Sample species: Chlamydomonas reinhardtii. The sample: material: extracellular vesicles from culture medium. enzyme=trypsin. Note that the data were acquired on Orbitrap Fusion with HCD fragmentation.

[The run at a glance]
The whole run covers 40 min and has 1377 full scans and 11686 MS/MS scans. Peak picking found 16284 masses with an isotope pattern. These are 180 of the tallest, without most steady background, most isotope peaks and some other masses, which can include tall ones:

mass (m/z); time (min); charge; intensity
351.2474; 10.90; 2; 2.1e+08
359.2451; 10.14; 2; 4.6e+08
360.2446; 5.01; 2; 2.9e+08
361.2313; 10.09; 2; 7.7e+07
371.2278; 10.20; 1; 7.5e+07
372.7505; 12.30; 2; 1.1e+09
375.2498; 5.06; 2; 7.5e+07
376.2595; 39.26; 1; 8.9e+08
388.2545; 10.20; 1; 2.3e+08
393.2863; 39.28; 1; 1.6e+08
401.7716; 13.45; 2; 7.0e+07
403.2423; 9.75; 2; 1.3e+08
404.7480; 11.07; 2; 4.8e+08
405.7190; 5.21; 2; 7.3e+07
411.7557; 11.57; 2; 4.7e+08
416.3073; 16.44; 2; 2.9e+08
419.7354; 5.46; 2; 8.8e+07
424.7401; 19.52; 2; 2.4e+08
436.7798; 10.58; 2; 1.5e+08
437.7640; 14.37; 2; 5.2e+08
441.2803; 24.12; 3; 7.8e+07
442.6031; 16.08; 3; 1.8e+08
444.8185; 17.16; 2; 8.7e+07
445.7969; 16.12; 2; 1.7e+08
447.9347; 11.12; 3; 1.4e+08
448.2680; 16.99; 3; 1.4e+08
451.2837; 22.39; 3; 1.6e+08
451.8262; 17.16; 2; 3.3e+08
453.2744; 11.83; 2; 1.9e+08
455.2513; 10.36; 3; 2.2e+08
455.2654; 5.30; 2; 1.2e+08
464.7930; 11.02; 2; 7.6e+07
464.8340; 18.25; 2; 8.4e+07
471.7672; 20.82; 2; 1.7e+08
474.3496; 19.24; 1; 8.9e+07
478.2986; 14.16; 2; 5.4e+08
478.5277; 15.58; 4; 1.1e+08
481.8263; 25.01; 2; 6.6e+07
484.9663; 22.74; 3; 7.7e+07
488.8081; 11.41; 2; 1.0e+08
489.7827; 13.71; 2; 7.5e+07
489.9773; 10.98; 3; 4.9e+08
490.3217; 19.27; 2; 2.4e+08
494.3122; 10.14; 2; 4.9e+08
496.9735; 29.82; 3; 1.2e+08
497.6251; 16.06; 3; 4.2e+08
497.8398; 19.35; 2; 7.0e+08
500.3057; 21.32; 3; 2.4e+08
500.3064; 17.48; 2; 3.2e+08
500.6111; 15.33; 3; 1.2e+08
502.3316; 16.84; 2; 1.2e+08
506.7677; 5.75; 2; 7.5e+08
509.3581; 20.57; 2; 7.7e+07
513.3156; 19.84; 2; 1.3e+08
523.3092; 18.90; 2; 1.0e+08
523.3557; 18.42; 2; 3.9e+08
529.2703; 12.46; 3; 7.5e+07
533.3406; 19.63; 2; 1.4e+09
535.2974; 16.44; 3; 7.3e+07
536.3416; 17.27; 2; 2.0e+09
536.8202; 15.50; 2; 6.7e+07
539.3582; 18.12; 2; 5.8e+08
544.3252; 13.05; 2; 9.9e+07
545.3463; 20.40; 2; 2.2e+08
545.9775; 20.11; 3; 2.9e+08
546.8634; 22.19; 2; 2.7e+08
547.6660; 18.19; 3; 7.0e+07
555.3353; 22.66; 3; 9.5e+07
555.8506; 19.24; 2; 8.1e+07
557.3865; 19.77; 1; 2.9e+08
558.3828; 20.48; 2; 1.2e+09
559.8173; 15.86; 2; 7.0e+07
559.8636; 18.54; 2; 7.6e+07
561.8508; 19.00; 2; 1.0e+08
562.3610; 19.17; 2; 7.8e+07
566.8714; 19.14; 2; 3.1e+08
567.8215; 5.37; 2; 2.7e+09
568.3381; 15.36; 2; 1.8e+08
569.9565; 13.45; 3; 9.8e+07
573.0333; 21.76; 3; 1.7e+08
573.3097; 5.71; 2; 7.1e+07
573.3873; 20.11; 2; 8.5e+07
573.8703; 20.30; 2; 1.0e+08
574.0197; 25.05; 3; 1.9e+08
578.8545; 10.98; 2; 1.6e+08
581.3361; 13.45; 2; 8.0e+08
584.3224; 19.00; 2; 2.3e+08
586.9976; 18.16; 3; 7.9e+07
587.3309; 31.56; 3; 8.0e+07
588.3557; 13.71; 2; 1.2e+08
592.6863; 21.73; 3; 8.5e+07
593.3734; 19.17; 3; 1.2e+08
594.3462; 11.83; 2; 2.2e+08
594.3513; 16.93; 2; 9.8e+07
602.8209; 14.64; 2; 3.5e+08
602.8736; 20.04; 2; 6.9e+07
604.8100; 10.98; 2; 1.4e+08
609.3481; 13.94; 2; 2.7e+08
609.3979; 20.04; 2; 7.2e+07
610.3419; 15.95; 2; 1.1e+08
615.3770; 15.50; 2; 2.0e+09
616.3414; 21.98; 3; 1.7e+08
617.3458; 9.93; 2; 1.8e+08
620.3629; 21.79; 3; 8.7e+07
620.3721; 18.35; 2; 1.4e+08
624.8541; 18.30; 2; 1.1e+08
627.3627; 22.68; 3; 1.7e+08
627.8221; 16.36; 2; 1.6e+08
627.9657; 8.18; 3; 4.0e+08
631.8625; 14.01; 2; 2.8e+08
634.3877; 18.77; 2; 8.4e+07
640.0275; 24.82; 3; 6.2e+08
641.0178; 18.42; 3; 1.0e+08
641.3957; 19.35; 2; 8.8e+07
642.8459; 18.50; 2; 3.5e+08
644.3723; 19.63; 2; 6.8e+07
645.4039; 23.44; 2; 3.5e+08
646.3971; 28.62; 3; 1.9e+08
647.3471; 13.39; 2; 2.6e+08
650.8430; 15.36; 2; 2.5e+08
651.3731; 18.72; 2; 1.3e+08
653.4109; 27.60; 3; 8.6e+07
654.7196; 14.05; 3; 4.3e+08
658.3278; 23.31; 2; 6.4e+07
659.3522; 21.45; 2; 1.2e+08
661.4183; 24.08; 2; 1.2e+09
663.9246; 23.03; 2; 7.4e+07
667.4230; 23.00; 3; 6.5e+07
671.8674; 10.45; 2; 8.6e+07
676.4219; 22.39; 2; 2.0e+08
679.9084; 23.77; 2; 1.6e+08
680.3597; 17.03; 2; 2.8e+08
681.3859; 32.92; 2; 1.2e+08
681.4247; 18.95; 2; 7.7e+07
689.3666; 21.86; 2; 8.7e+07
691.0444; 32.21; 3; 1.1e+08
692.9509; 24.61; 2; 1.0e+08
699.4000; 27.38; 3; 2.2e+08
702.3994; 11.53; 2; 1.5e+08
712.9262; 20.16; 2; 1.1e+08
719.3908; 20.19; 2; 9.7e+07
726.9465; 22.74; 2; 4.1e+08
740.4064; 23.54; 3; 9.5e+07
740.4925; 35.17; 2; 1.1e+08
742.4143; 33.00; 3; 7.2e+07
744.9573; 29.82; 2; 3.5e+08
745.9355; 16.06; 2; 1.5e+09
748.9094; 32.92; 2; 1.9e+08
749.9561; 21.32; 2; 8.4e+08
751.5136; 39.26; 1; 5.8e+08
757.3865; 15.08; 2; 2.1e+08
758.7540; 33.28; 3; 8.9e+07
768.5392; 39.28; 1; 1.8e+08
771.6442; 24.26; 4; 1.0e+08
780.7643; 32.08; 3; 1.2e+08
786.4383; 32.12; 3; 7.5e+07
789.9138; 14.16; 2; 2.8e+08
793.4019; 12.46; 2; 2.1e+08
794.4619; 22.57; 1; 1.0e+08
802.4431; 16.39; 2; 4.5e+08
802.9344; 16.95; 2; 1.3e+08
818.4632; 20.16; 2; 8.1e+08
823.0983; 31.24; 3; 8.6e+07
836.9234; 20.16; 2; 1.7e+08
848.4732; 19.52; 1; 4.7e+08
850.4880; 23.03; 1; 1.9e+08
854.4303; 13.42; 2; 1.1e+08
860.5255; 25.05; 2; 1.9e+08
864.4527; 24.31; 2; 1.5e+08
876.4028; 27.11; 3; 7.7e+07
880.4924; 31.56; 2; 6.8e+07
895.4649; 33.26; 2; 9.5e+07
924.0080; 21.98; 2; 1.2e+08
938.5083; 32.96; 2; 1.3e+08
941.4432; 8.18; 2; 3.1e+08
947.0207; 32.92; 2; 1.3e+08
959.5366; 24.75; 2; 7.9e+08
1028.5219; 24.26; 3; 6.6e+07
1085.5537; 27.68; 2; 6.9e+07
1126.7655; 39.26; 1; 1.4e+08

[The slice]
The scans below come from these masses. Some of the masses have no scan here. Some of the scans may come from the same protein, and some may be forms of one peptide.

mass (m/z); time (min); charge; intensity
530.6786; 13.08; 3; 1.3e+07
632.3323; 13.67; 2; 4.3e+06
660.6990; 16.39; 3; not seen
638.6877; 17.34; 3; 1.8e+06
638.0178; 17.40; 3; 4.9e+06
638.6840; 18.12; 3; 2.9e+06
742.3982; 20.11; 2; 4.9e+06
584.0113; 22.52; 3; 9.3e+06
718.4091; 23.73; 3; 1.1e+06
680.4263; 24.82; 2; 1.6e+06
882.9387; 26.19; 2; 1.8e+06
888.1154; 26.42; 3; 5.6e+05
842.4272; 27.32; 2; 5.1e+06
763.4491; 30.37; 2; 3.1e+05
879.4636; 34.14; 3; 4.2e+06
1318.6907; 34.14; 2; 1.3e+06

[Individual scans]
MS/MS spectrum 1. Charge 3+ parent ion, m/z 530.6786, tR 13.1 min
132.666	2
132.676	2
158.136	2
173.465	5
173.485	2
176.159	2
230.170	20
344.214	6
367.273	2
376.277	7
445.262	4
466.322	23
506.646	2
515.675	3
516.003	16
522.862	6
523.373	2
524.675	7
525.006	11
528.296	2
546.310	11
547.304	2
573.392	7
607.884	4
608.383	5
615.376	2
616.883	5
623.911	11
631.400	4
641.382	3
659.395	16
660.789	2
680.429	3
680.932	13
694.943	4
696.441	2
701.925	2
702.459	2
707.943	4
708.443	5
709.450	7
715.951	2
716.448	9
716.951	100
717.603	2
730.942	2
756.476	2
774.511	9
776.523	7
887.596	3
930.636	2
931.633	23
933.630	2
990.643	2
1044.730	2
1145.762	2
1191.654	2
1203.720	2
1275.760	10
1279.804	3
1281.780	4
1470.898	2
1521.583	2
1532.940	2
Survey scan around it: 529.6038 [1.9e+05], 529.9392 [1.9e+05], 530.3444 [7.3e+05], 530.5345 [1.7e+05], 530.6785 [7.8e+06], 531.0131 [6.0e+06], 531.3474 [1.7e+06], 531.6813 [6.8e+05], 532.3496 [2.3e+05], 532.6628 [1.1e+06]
What each peak is: y1 +K(+229.16) at 376.277, y2²⁺ +K(+229.16) at 367.273, y4 +PT at 931.633, y4²⁺ at 466.322, y5 +I at 1044.730, y5²⁺ at 522.862, y6 +T at 1145.762, y6²⁺ at 573.392, y7²⁺ +T at 623.911, b1 +(+229.16)-N at 344.214, b2 +T at 445.262, b3 +T at 546.310, b4 +I at 659.395, b7²⁺ +PTK(+229.16) at 607.884, b3-H2O at 528.296, b4-H2O at 641.382, a4 at 631.400, parent-H2O³⁺ at 524.675, parent-NH3³⁺ at 525.006, whole tag at 230.170, b7²⁺ 13C at 608.383
Match: (+229.16)-NTTIPTK(+229.16)K(+229.16)
Confidence: 99%
From: Heat shock 70 kDa protein (HSP70, P25840)

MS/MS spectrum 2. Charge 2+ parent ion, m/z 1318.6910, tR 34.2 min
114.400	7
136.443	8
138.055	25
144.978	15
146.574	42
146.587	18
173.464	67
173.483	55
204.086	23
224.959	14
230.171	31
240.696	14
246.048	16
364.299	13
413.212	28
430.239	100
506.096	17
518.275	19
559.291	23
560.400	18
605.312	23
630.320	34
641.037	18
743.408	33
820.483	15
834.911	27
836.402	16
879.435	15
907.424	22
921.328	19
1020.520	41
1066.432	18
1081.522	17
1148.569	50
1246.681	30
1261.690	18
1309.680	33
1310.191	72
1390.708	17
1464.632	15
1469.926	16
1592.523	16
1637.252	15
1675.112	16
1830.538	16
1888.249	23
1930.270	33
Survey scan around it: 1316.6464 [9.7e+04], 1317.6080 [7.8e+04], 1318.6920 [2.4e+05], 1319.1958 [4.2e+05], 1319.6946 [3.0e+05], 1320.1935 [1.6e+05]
What each peak is: y4 at 430.239, y5 +E at 559.291, y6 +A at 630.320, y7 +L at 743.408, y11 at 1246.681, b4 at 518.275, b5 +S at 605.312, b8 +SGS at 836.402, b9 +A at 907.424, b10 +L at 1020.520, b11 +Q at 1148.569, b13 +LE at 1390.708, y4-NH3 at 413.212, a9 at 879.435, parent-H2O²⁺ at 1309.680, parent-NH3²⁺ at 1310.191, whole tag at 230.171
Match: (+229.16)-SGGSSSGSALQLENYLLLAEPSAR
Confidence: 90%
From: Phototropin (PHOT, Q8LPD9)

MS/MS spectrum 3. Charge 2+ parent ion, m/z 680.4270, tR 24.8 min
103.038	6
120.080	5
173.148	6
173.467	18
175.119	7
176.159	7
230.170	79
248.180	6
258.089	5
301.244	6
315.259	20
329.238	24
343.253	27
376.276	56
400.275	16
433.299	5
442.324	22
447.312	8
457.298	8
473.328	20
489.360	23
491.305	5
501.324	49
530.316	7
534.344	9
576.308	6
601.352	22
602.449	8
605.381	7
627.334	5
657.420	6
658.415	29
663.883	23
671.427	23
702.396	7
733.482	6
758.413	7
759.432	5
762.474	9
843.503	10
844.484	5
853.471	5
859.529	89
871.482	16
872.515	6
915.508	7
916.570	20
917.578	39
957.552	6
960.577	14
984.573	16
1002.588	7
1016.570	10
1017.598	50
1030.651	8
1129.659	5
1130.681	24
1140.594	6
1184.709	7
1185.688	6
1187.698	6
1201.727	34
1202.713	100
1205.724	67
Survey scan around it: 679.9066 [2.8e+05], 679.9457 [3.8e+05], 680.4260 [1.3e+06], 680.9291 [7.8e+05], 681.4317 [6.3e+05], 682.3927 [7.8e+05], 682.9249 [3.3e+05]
What each peak is: y1 +K(+229.16) at 376.276, y2 +L at 489.360, y3 +I at 602.449, y4 +C(+57.02) at 762.474, y5 +P at 859.529, y6 +T at 960.577, y7 +G at 1017.598, b1 +(+229.16)-I at 343.253, b2 +G at 400.275, b3 +T at 501.324, b5 +PC(+57.02) at 758.413, b6 +I at 871.482, b7 +L at 984.573, b6-H2O at 853.471, a1 at 315.259, a3 at 473.328, a6 at 843.503, parent-H2O²⁺ at 671.427, whole tag at 230.170
Match: (+229.16)-IGTPC(+57.02)ILK(+229.16)
Confidence: 99%
From: Fungal lipase-type domain-containing protein (CHLRE_11g480250v5, A0A2K3D8M6)

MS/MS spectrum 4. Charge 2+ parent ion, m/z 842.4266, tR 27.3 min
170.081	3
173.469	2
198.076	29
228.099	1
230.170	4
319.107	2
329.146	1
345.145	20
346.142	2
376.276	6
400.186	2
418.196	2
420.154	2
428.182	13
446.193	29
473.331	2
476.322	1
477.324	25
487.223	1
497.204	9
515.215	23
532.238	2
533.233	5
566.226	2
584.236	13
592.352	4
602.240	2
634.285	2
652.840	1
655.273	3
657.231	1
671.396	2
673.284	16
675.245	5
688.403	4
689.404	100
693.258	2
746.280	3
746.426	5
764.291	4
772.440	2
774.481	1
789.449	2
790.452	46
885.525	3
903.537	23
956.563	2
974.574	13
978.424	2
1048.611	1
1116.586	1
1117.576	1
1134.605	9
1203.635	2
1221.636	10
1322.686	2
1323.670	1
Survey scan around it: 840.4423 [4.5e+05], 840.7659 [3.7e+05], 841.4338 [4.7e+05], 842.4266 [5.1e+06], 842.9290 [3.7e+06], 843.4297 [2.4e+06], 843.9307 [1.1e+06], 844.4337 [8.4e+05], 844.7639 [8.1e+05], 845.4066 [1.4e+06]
What each peak is: no assignments
Match: not identified

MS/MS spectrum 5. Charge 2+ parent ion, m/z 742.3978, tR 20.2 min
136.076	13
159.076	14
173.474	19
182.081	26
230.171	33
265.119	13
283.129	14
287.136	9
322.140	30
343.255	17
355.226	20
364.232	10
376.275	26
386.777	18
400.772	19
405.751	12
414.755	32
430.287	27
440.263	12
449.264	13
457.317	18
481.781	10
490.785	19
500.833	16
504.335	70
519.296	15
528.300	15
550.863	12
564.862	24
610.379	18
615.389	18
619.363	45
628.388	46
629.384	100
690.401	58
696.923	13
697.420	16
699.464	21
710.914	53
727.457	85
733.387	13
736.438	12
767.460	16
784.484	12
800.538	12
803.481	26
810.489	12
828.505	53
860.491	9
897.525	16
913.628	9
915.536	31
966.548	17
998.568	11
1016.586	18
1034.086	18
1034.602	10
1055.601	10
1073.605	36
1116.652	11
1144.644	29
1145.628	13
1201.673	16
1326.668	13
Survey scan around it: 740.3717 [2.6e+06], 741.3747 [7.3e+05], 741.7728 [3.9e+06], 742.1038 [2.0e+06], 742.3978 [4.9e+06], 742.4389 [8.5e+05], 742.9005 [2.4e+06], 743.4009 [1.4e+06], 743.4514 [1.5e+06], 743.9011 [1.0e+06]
What each peak is: y1 +Y at 182.081, y2 +T at 283.129, b1 +(+229.16)-L at 343.255, b2 +S at 430.287, b4 +PT at 628.388, b5 +V at 727.457, b6 +T at 828.505, b7 +S at 915.536, b8 +T at 1016.586, b9 +G at 1073.605, b10 +A at 1144.644, b11 +G at 1201.673, y2-H2O at 265.119, y3-H2O at 322.140, b4-H2O at 610.379, b6-H2O at 810.489, b7-H2O at 897.525, b8-H2O at 998.568, b9-H2O at 1055.601, a5 at 699.464, a10 at 1116.652, parent-H2O²⁺ at 733.387, internal-TGAG at 287.136, immonium Y at 136.076, whole tag at 230.171
Match: (+229.16)-LSPTVTSTGAGTY
Confidence: 99%
From: Pherophorin-C1 protein (Q3HTK6)

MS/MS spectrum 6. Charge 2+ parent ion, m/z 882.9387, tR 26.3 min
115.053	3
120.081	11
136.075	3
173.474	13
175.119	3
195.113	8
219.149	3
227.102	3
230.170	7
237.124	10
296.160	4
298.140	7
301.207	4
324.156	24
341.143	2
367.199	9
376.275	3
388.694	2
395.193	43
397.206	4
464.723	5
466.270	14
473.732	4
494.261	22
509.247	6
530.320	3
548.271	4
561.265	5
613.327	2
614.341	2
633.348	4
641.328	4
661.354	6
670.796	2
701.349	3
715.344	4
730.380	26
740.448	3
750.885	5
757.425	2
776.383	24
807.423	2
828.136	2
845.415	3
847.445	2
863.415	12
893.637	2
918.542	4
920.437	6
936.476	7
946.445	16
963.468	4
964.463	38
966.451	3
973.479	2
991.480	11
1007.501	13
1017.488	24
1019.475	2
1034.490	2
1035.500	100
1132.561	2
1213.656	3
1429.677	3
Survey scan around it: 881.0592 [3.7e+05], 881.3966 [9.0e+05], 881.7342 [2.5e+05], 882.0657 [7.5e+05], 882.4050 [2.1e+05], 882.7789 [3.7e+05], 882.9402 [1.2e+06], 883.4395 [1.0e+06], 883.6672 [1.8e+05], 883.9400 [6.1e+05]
What each peak is: y2 +FA at 237.124, y7 at 730.380, b1 +(+229.16)-A at 301.207, b3 +SC(+57.02) at 548.271, b4 +I at 661.354, b5 +D at 776.383, b6 +S at 863.415, b7 +T at 964.463, b8 +A at 1035.500, b9 +P at 1132.561, b12 +PEA at 1429.677, b7-H2O at 946.445, b8-H2O at 1017.488, a8 at 1007.501, internal-PP at 195.113, internal-PE at 227.102, internal-PEA at 298.140, internal-PPE at 324.156, internal-TAPP at 367.199, internal-APPE at 395.193, internal-PEAV at 397.206, internal-PPEAV at 494.261, internal-PPEAVF at 641.328, immonium F at 120.081, whole tag at 230.170
Match: (+229.16)-ASC(+57.02)IDSTAPPEAVFA
Confidence: 99%
From: rRNA 2'-O-methyltransferase fibrillarin (CHLRE_02g077300v5, A8IA86)

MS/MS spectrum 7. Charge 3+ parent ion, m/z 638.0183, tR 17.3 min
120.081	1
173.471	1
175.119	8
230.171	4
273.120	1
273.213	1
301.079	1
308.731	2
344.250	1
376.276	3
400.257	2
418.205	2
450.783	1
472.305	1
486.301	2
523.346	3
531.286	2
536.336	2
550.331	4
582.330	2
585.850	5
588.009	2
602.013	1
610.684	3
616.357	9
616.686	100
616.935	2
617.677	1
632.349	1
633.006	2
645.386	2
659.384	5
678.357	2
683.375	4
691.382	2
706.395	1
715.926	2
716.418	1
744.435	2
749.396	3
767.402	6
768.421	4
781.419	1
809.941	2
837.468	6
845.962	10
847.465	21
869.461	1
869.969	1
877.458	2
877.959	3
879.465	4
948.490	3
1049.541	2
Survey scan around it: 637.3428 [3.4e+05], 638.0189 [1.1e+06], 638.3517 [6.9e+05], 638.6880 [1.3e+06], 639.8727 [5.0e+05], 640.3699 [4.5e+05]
What each peak is: y1 +R at 175.119, y4 +GAD at 418.205, y5 +L at 531.286, y6 +F at 678.357, y7 +A at 749.396, y8 +Q at 877.458, y9 +A at 948.490, y10 +T at 1049.541, y12²⁺ +K(+229.16)E at 768.421, b6²⁺ at 582.330, b8²⁺ +AF at 691.382, b12²⁺ at 869.461, y2-NH3 at 273.120, parent-CH4SO³⁺ at 616.686, immonium F at 120.081, whole tag at 230.171, b12²⁺ 13C at 869.969
Match: (+229.16)-M(+15.99)K(+229.16)ETAQAFLGADR
Confidence: 90%
From: a variant or close relative of Heat shock 70 kDa protein (HSP70, P25840)

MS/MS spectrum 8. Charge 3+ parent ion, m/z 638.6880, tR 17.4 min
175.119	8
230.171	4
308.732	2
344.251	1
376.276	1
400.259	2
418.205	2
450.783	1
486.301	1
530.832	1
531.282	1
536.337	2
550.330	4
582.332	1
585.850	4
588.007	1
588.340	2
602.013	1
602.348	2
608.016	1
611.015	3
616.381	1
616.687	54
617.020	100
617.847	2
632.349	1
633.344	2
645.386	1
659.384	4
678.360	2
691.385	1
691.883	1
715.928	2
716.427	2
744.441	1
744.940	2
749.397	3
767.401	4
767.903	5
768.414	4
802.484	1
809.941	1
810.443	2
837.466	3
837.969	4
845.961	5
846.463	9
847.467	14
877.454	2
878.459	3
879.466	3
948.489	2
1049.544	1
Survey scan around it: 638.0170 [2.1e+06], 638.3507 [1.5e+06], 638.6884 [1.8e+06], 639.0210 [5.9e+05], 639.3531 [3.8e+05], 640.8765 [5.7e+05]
What each peak is: y1 +R at 175.119, y4 +GAD at 418.205, y5 +L at 531.282, y6 +F at 678.360, y7 +A at 749.397, y8 +Q at 877.454, y9 +A at 948.489, y10 +T at 1049.544, y12²⁺ +K(+229.16)E at 768.414, b6²⁺ at 582.332, b7²⁺ +A at 617.847, b8²⁺ +F at 691.385, parent-CH4SO³⁺ at 616.687, parent-NH3³⁺ at 632.349, whole tag at 230.171, parent-CH4SO³⁺ 13C at 617.020, b8²⁺ 13C at 691.883, y8 13C at 878.459, y8 13C2 at 879.466
Match: (+229.16)-M(+15.99)K(+229.16)ETAQAFLGADR via the M+2 peak
Confidence: 90%
From: a variant or close relative of Heat shock 70 kDa protein (HSP70, P25840)

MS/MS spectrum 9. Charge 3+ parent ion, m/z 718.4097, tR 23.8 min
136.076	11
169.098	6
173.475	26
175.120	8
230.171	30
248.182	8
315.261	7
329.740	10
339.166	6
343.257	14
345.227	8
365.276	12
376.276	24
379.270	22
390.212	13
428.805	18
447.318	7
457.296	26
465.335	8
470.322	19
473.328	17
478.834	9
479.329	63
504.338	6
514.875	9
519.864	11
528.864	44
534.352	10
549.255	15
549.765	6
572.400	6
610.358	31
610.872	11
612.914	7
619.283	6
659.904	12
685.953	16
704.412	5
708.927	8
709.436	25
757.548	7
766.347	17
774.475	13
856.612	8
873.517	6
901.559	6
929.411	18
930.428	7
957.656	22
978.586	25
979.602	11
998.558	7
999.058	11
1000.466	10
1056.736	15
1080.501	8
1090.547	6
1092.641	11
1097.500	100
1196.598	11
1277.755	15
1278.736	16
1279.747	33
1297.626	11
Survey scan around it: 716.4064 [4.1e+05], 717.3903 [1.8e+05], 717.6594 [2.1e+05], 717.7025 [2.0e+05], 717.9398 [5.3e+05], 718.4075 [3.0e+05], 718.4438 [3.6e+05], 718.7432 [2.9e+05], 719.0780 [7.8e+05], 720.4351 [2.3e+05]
What each peak is: y1 +R at 175.120, y3 +SQ at 390.212, y5 +ND at 619.283, y6 +F at 766.347, y7 +Y at 929.411, y8 +A at 1000.466, y9 +P at 1097.500, y9²⁺ at 549.255, y10 +V at 1196.598, y11 +T at 1297.626, b2²⁺ +(+229.16)-K(+229.16)A at 329.740, b3 +V at 757.548, b3²⁺ at 379.270, b4 +V at 856.612, b4²⁺ at 428.805, b5 +T at 957.656, b5²⁺ at 479.329, b6 +V at 1056.736, b6²⁺ at 528.864, b8²⁺ +PA at 612.914, y9-NH3 at 1080.501, b5-H2O²⁺ at 470.322, b6-H2O²⁺ at 519.864, b12-H2O²⁺ at 873.517, internal-PA at 169.098, immonium Y at 136.076, whole tag at 230.171
Match: (+229.16)-K(+229.16)AVVTVPAYFNDSQR
Confidence: 99%
From: Heat shock 70 kDa protein (HSP70, P25840)

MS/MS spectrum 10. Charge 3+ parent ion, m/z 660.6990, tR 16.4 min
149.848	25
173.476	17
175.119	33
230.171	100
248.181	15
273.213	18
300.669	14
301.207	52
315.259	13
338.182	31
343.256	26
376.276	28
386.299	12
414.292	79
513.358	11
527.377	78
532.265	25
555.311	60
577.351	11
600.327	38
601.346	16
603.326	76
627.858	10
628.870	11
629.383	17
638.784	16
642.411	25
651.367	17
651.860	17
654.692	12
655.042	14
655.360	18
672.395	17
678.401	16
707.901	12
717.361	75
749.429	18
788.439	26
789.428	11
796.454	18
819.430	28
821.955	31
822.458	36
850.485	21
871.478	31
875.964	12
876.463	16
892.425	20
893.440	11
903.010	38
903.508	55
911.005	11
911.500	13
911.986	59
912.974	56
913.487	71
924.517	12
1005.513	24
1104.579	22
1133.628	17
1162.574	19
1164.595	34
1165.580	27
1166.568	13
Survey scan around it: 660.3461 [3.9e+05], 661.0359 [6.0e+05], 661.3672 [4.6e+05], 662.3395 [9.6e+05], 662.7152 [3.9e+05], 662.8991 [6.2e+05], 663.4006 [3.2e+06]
What each peak is: y1 +R at 175.119, y2 +Y at 338.182, y7²⁺ at 555.311, y12²⁺ at 819.430, b1 +(+229.16)-I at 343.256, b2 +A at 414.292, b3 +V at 513.358, b4 +E at 642.411, b6 +ND at 871.478, b9²⁺ +GEK(+229.16) at 707.901, b11²⁺ +VE at 821.955, a1 at 315.259, a2 at 386.299, parent-H2O³⁺ at 654.692, whole tag at 230.171, b11²⁺ 13C at 822.458
Match: (+229.16)-IAVENDGEK(+229.16)VEYR
Confidence: 99%
From: rRNA 2'-O-methyltransferase fibrillarin (CHLRE_02g077300v5, A8IA86)

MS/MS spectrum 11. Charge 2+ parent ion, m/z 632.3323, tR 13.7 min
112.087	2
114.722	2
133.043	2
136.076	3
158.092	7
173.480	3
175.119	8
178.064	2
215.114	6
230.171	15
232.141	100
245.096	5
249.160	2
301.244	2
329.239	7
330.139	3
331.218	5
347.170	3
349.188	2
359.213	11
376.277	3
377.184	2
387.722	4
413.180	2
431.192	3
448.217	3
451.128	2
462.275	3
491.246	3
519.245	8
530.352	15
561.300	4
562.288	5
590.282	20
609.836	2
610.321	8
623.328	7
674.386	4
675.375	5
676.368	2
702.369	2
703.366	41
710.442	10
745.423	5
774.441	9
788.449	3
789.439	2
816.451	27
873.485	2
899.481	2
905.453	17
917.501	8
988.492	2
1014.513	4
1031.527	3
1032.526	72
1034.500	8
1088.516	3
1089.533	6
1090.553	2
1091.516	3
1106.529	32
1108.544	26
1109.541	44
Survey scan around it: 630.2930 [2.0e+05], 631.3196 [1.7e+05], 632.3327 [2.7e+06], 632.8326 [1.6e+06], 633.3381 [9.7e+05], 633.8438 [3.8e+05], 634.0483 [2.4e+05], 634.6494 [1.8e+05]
What each peak is: y1 +R at 175.119, y2 +G at 232.141, y3 +D at 347.170, y4 +T at 448.217, y5 +I at 561.300, y6 +L at 674.386, y7 +A at 745.423, y8 +C(+57.02) at 905.453, b1 +(+229.16)-E at 359.213, b2 +C(+57.02) at 519.245, b3 +A at 590.282, b4 +L at 703.366, b5 +I at 816.451, b6 +T at 917.501, b7 +D at 1032.526, y1-NH3 at 158.092, y2-NH3 at 215.114, y3-NH3 at 330.139, y4-NH3 at 431.192, b6-H2O at 899.481, b7-H2O at 1014.513, a1 at 331.218, a2 at 491.246, a3 at 562.288, a4 at 675.375, parent-H2O²⁺ at 623.328, immonium R-NH3 at 112.087, immonium C(cam) at 133.043, whole tag at 230.171
Match: (+229.16)-EC(+57.02)ALITDGR
Confidence: 99%
From: dihydroxy-acid dehydratase (CHLRE_03g206600v5, A8IX80)

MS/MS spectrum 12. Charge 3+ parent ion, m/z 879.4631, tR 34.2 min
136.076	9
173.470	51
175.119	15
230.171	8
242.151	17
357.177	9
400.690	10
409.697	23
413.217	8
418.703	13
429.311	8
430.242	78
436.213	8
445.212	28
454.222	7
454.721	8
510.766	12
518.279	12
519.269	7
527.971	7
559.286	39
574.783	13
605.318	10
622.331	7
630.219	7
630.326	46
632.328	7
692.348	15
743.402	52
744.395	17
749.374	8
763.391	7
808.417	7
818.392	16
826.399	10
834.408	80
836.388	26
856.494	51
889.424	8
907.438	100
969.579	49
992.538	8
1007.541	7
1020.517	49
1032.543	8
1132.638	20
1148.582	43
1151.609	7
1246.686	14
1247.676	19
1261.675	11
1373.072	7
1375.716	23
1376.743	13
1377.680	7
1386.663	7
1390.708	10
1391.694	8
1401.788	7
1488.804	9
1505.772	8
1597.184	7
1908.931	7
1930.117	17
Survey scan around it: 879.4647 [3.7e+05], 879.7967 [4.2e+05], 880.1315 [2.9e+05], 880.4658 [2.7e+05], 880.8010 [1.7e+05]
Same neutral mass as scan 2, in a different charge state and at about the same time. Recurring here: scan 2's b10, b11, b13, y4, y5, y6, y7 and y11.
What each peak is: y1 +R at 175.119, y4 +PSA at 430.242, y5 +E at 559.286, y6 +A at 630.326, y7 +L at 743.402, y8 +L at 856.494, y9 +L at 969.579, y10 +Y at 1132.638, y11 +N at 1246.686, y12 +E at 1375.716, y13 +L at 1488.804, b4 at 518.279, b5 +S at 605.318, b6 +S at 692.348, b7 +G at 749.374, b8 +S at 836.388, b9 +A at 907.438, b10 +L at 1020.517, b11 +Q at 1148.582, b12 +L at 1261.675, b13 +E at 1390.708, y4-NH3 at 413.217, y19-H2O²⁺ at 1007.541, y23-H2O²⁺ at 1151.609, b8-H2O at 818.392, b9-H2O at 889.424, internal-LQ at 242.151, internal-LEN at 357.177, immonium Y at 136.076, whole tag at 230.171
Match: (+229.16)-SGGSSSGSALQLENYLLLAEPSAR
Confidence: 99%
From: Phototropin (PHOT, Q8LPD9)

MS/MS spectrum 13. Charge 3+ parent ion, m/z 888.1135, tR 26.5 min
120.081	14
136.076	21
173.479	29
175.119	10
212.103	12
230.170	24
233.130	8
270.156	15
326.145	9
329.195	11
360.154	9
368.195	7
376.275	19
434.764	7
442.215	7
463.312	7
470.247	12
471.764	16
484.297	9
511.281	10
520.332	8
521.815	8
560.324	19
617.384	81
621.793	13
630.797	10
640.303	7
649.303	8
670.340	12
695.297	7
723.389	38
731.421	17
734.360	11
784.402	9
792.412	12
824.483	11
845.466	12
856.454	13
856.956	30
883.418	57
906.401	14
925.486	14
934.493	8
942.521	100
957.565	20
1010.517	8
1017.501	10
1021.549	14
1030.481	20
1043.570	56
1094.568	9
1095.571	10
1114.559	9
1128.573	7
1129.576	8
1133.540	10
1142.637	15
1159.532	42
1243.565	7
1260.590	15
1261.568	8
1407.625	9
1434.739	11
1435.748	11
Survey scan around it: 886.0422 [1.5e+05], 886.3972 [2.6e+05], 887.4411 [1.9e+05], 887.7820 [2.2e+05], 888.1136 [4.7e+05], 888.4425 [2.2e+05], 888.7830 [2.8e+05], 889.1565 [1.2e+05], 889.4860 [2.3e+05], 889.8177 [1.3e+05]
What each peak is: y1 +K(+229.16) at 376.275, y2 +S at 463.312, y3 +G at 520.332, y4 +P at 617.384, y5 +N at 731.421, y6 +N at 845.466, y7 +P at 942.521, y7²⁺ at 471.764, y8 +T at 1043.570, y9 +V at 1142.637, b4 at 560.324, b5 +Y at 723.389, b6 +C(+57.02) at 883.418, b7 +F at 1030.481, b8 +E at 1159.532, b9 +T at 1260.590, b10 +M(+15.99) at 1407.625, y7-NH3 at 925.486, internal-PN at 212.103, internal-PNN at 326.145, immonium F at 120.081, immonium Y at 136.076, whole tag at 230.170
Match: (+229.16)-GTTAYC(+57.02)FETM(+15.99)LVTPNNPGSK(+229.16)
Confidence: 99%
From: Pherophorin-C1 protein (Q3HTK6)

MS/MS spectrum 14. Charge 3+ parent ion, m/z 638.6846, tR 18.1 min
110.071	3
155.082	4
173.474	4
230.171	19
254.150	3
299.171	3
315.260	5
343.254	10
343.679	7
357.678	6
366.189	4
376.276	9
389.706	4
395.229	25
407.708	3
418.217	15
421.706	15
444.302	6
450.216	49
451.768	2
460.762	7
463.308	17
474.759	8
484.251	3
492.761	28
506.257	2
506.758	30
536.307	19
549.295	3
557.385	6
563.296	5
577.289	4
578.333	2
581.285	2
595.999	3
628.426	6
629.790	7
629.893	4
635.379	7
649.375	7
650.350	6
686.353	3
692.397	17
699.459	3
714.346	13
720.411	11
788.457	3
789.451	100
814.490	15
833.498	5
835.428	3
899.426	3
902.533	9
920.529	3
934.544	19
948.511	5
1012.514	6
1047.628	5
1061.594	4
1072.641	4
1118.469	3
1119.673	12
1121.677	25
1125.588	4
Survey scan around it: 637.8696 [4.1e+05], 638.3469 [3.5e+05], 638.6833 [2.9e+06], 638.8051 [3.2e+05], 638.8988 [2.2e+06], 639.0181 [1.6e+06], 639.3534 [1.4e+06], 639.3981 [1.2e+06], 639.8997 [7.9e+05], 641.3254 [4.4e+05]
What each peak is: y1 +K(+229.16) at 376.276, y2 +C(+57.02) at 536.307, y3 +V at 635.379, y4 +G at 692.397, y5 +P at 789.451, y5²⁺ at 395.229, y6 +L at 902.533, y6²⁺ at 451.768, y8 +GL at 1072.641, b3 +(+229.16)-EM(+15.99)A at 577.289, b4 +H at 714.346, b4²⁺ at 357.678, b5²⁺ +Q at 421.706, b6 +G at 899.426, b6²⁺ at 450.216, b7 +L at 1012.514, b7²⁺ at 506.758, b8 +L at 1125.588, b8²⁺ at 563.296, b4-CH4SO at 650.350, b6-CH4SO at 835.428, b7-CH4SO at 948.511, b8-CH4SO at 1061.594, a3 at 549.295, a4 at 686.353, internal-PG at 155.082, internal-PGV at 254.150, internal-QGL at 299.171, immonium H at 110.071, whole tag at 230.171
Match: (+229.16)-EM(+15.99)AHQGLLPGVC(+57.02)K(+229.16)
Confidence: 99%
From: Small ribosomal subunit protein uS14c (rps14, Q9GGE2)
Looks chimeric with: (+229.16)-ITIAADSK(+229.16)/2 at m/z 638.90, with b2 at 444.302, y2 at 463.308, b3 at 557.385, y3 at 578.333, b4 at 628.426, y4 at 649.375, b5 at 699.459, y5 at 720.411, b6 at 814.490, y6 at 833.498, y7 at 934.544

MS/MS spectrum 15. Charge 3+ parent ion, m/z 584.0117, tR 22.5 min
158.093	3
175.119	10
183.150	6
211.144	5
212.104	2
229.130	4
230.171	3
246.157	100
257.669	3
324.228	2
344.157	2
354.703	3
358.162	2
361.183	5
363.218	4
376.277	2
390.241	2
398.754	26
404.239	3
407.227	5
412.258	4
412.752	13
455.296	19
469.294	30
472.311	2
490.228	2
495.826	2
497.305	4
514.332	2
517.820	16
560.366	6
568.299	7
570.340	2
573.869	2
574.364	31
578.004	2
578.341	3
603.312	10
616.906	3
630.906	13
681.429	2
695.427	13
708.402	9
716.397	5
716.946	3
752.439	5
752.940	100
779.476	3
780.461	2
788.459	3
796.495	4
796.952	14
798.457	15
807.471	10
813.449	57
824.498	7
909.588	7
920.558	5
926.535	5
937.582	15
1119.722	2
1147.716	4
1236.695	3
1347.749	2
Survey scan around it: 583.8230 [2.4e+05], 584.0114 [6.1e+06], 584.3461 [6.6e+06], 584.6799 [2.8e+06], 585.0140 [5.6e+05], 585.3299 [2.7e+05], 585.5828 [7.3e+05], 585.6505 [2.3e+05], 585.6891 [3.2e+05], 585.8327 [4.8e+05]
What each peak is: y1 +R at 175.119, y2 +A at 246.157, y3 +D at 361.183, y4 +E at 490.228, y5 +I at 603.312, y6 +I at 716.397, y7 +P at 813.449, y7²⁺ at 407.227, y8 +I at 926.535, y11 +PNV at 1236.695, b2 +(+229.16)-QR at 514.332, b2²⁺ at 257.669, b4²⁺ +PN at 363.218, b5 +V at 824.498, b5²⁺ at 412.752, b6 +I at 937.582, b6²⁺ at 469.294, b7²⁺ +P at 517.820, b8 +I at 1147.716, b8²⁺ at 574.364, b9²⁺ +I at 630.906, b10²⁺ +E at 695.427, b11²⁺ +D at 752.940, b12²⁺ +A at 788.459, y1-NH3 at 158.093, y2-NH3 at 229.130, y3-NH3 at 344.157, b2-NH3 at 497.305, b4-NH3 at 708.402, b4-NH3²⁺ at 354.703, b5-NH3 at 807.471, b5-NH3²⁺ at 404.239, b6-NH3 at 920.558, a6 at 909.588, a8 at 1119.722, parent-H2O³⁺ at 578.004, parent-NH3³⁺ at 578.341, internal-IP-CO at 183.150, internal-IP at 211.144, internal-PN at 212.104, internal-IPI at 324.228, internal-IED at 358.162, internal-PIIED at 568.299, whole tag at 230.171
Match: (+229.16)-QRPNVIPIIEDAR
Confidence: 99%
From: rRNA 2'-O-methyltransferase fibrillarin (CHLRE_02g077300v5, A8IA86)

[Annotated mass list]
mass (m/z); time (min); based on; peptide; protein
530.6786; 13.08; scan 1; (+229.16)-NTTIPTK(+229.16)K(+229.16); HSP70
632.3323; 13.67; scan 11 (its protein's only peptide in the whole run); (+229.16)-EC(+57.02)ALITDGR; dihydroxy-acid dehydratase (A8IX80) (rests on one peptide)
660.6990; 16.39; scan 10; (+229.16)-IAVENDGEK(+229.16)VEYR; rRNA 2'-O-methyltransferase fibrillarin (A8IA86)
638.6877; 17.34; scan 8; (+229.16)-M(+15.99)K(+229.16)ETAQAFLGADR via the M+2 peak; a variant or close relative of HSP70
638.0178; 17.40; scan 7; (+229.16)-M(+15.99)K(+229.16)ETAQAFLGADR; a variant or close relative of HSP70
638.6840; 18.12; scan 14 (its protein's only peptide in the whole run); (+229.16)-EM(+15.99)AHQGLLPGVC(+57.02)K(+229.16); rps14 (rests on one peptide)
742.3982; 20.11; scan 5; (+229.16)-LSPTVTSTGAGTY; Pherophorin-C1 protein (Q3HTK6)
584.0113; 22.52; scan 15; (+229.16)-QRPNVIPIIEDAR; rRNA 2'-O-methyltransferase fibrillarin (A8IA86)
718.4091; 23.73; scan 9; (+229.16)-K(+229.16)AVVTVPAYFNDSQR; HSP70
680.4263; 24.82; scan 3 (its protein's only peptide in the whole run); (+229.16)-IGTPC(+57.02)ILK(+229.16); Fungal lipase-type domain-containing protein (A0A2K3D8M6) (rests on one peptide)
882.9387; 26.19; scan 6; (+229.16)-ASC(+57.02)IDSTAPPEAVFA; rRNA 2'-O-methyltransferase fibrillarin (A8IA86)
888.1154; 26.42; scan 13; (+229.16)-GTTAYC(+57.02)FETM(+15.99)LVTPNNPGSK(+229.16); Pherophorin-C1 protein (Q3HTK6)
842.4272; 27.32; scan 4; not assigned; -
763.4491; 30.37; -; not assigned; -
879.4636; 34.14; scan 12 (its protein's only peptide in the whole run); (+229.16)-SGGSSSGSALQLENYLLLAEPSAR; PHOT (rests on one peptide)
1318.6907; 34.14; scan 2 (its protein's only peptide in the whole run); (+229.16)-SGGSSSGSALQLENYLLLAEPSAR; PHOT (rests on one peptide)

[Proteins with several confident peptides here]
- Scans 1, 7, 8 and 9: 3 peptides of Heat shock 70 kDa protein (HSP70, P25840) or of its close relatives.
- Scans 5 and 13: 2 peptides of Pherophorin-C1 protein (Q3HTK6). These scans cover residues 42-54 and 612-631 of its 738 residues.
- Scans 6, 10 and 15: 3 peptides of rRNA 2'-O-methyltransferase fibrillarin (CHLRE_02g077300v5, A8IA86). These scans cover residues 117-129, 200-212 and 260-274 of its 315 residues.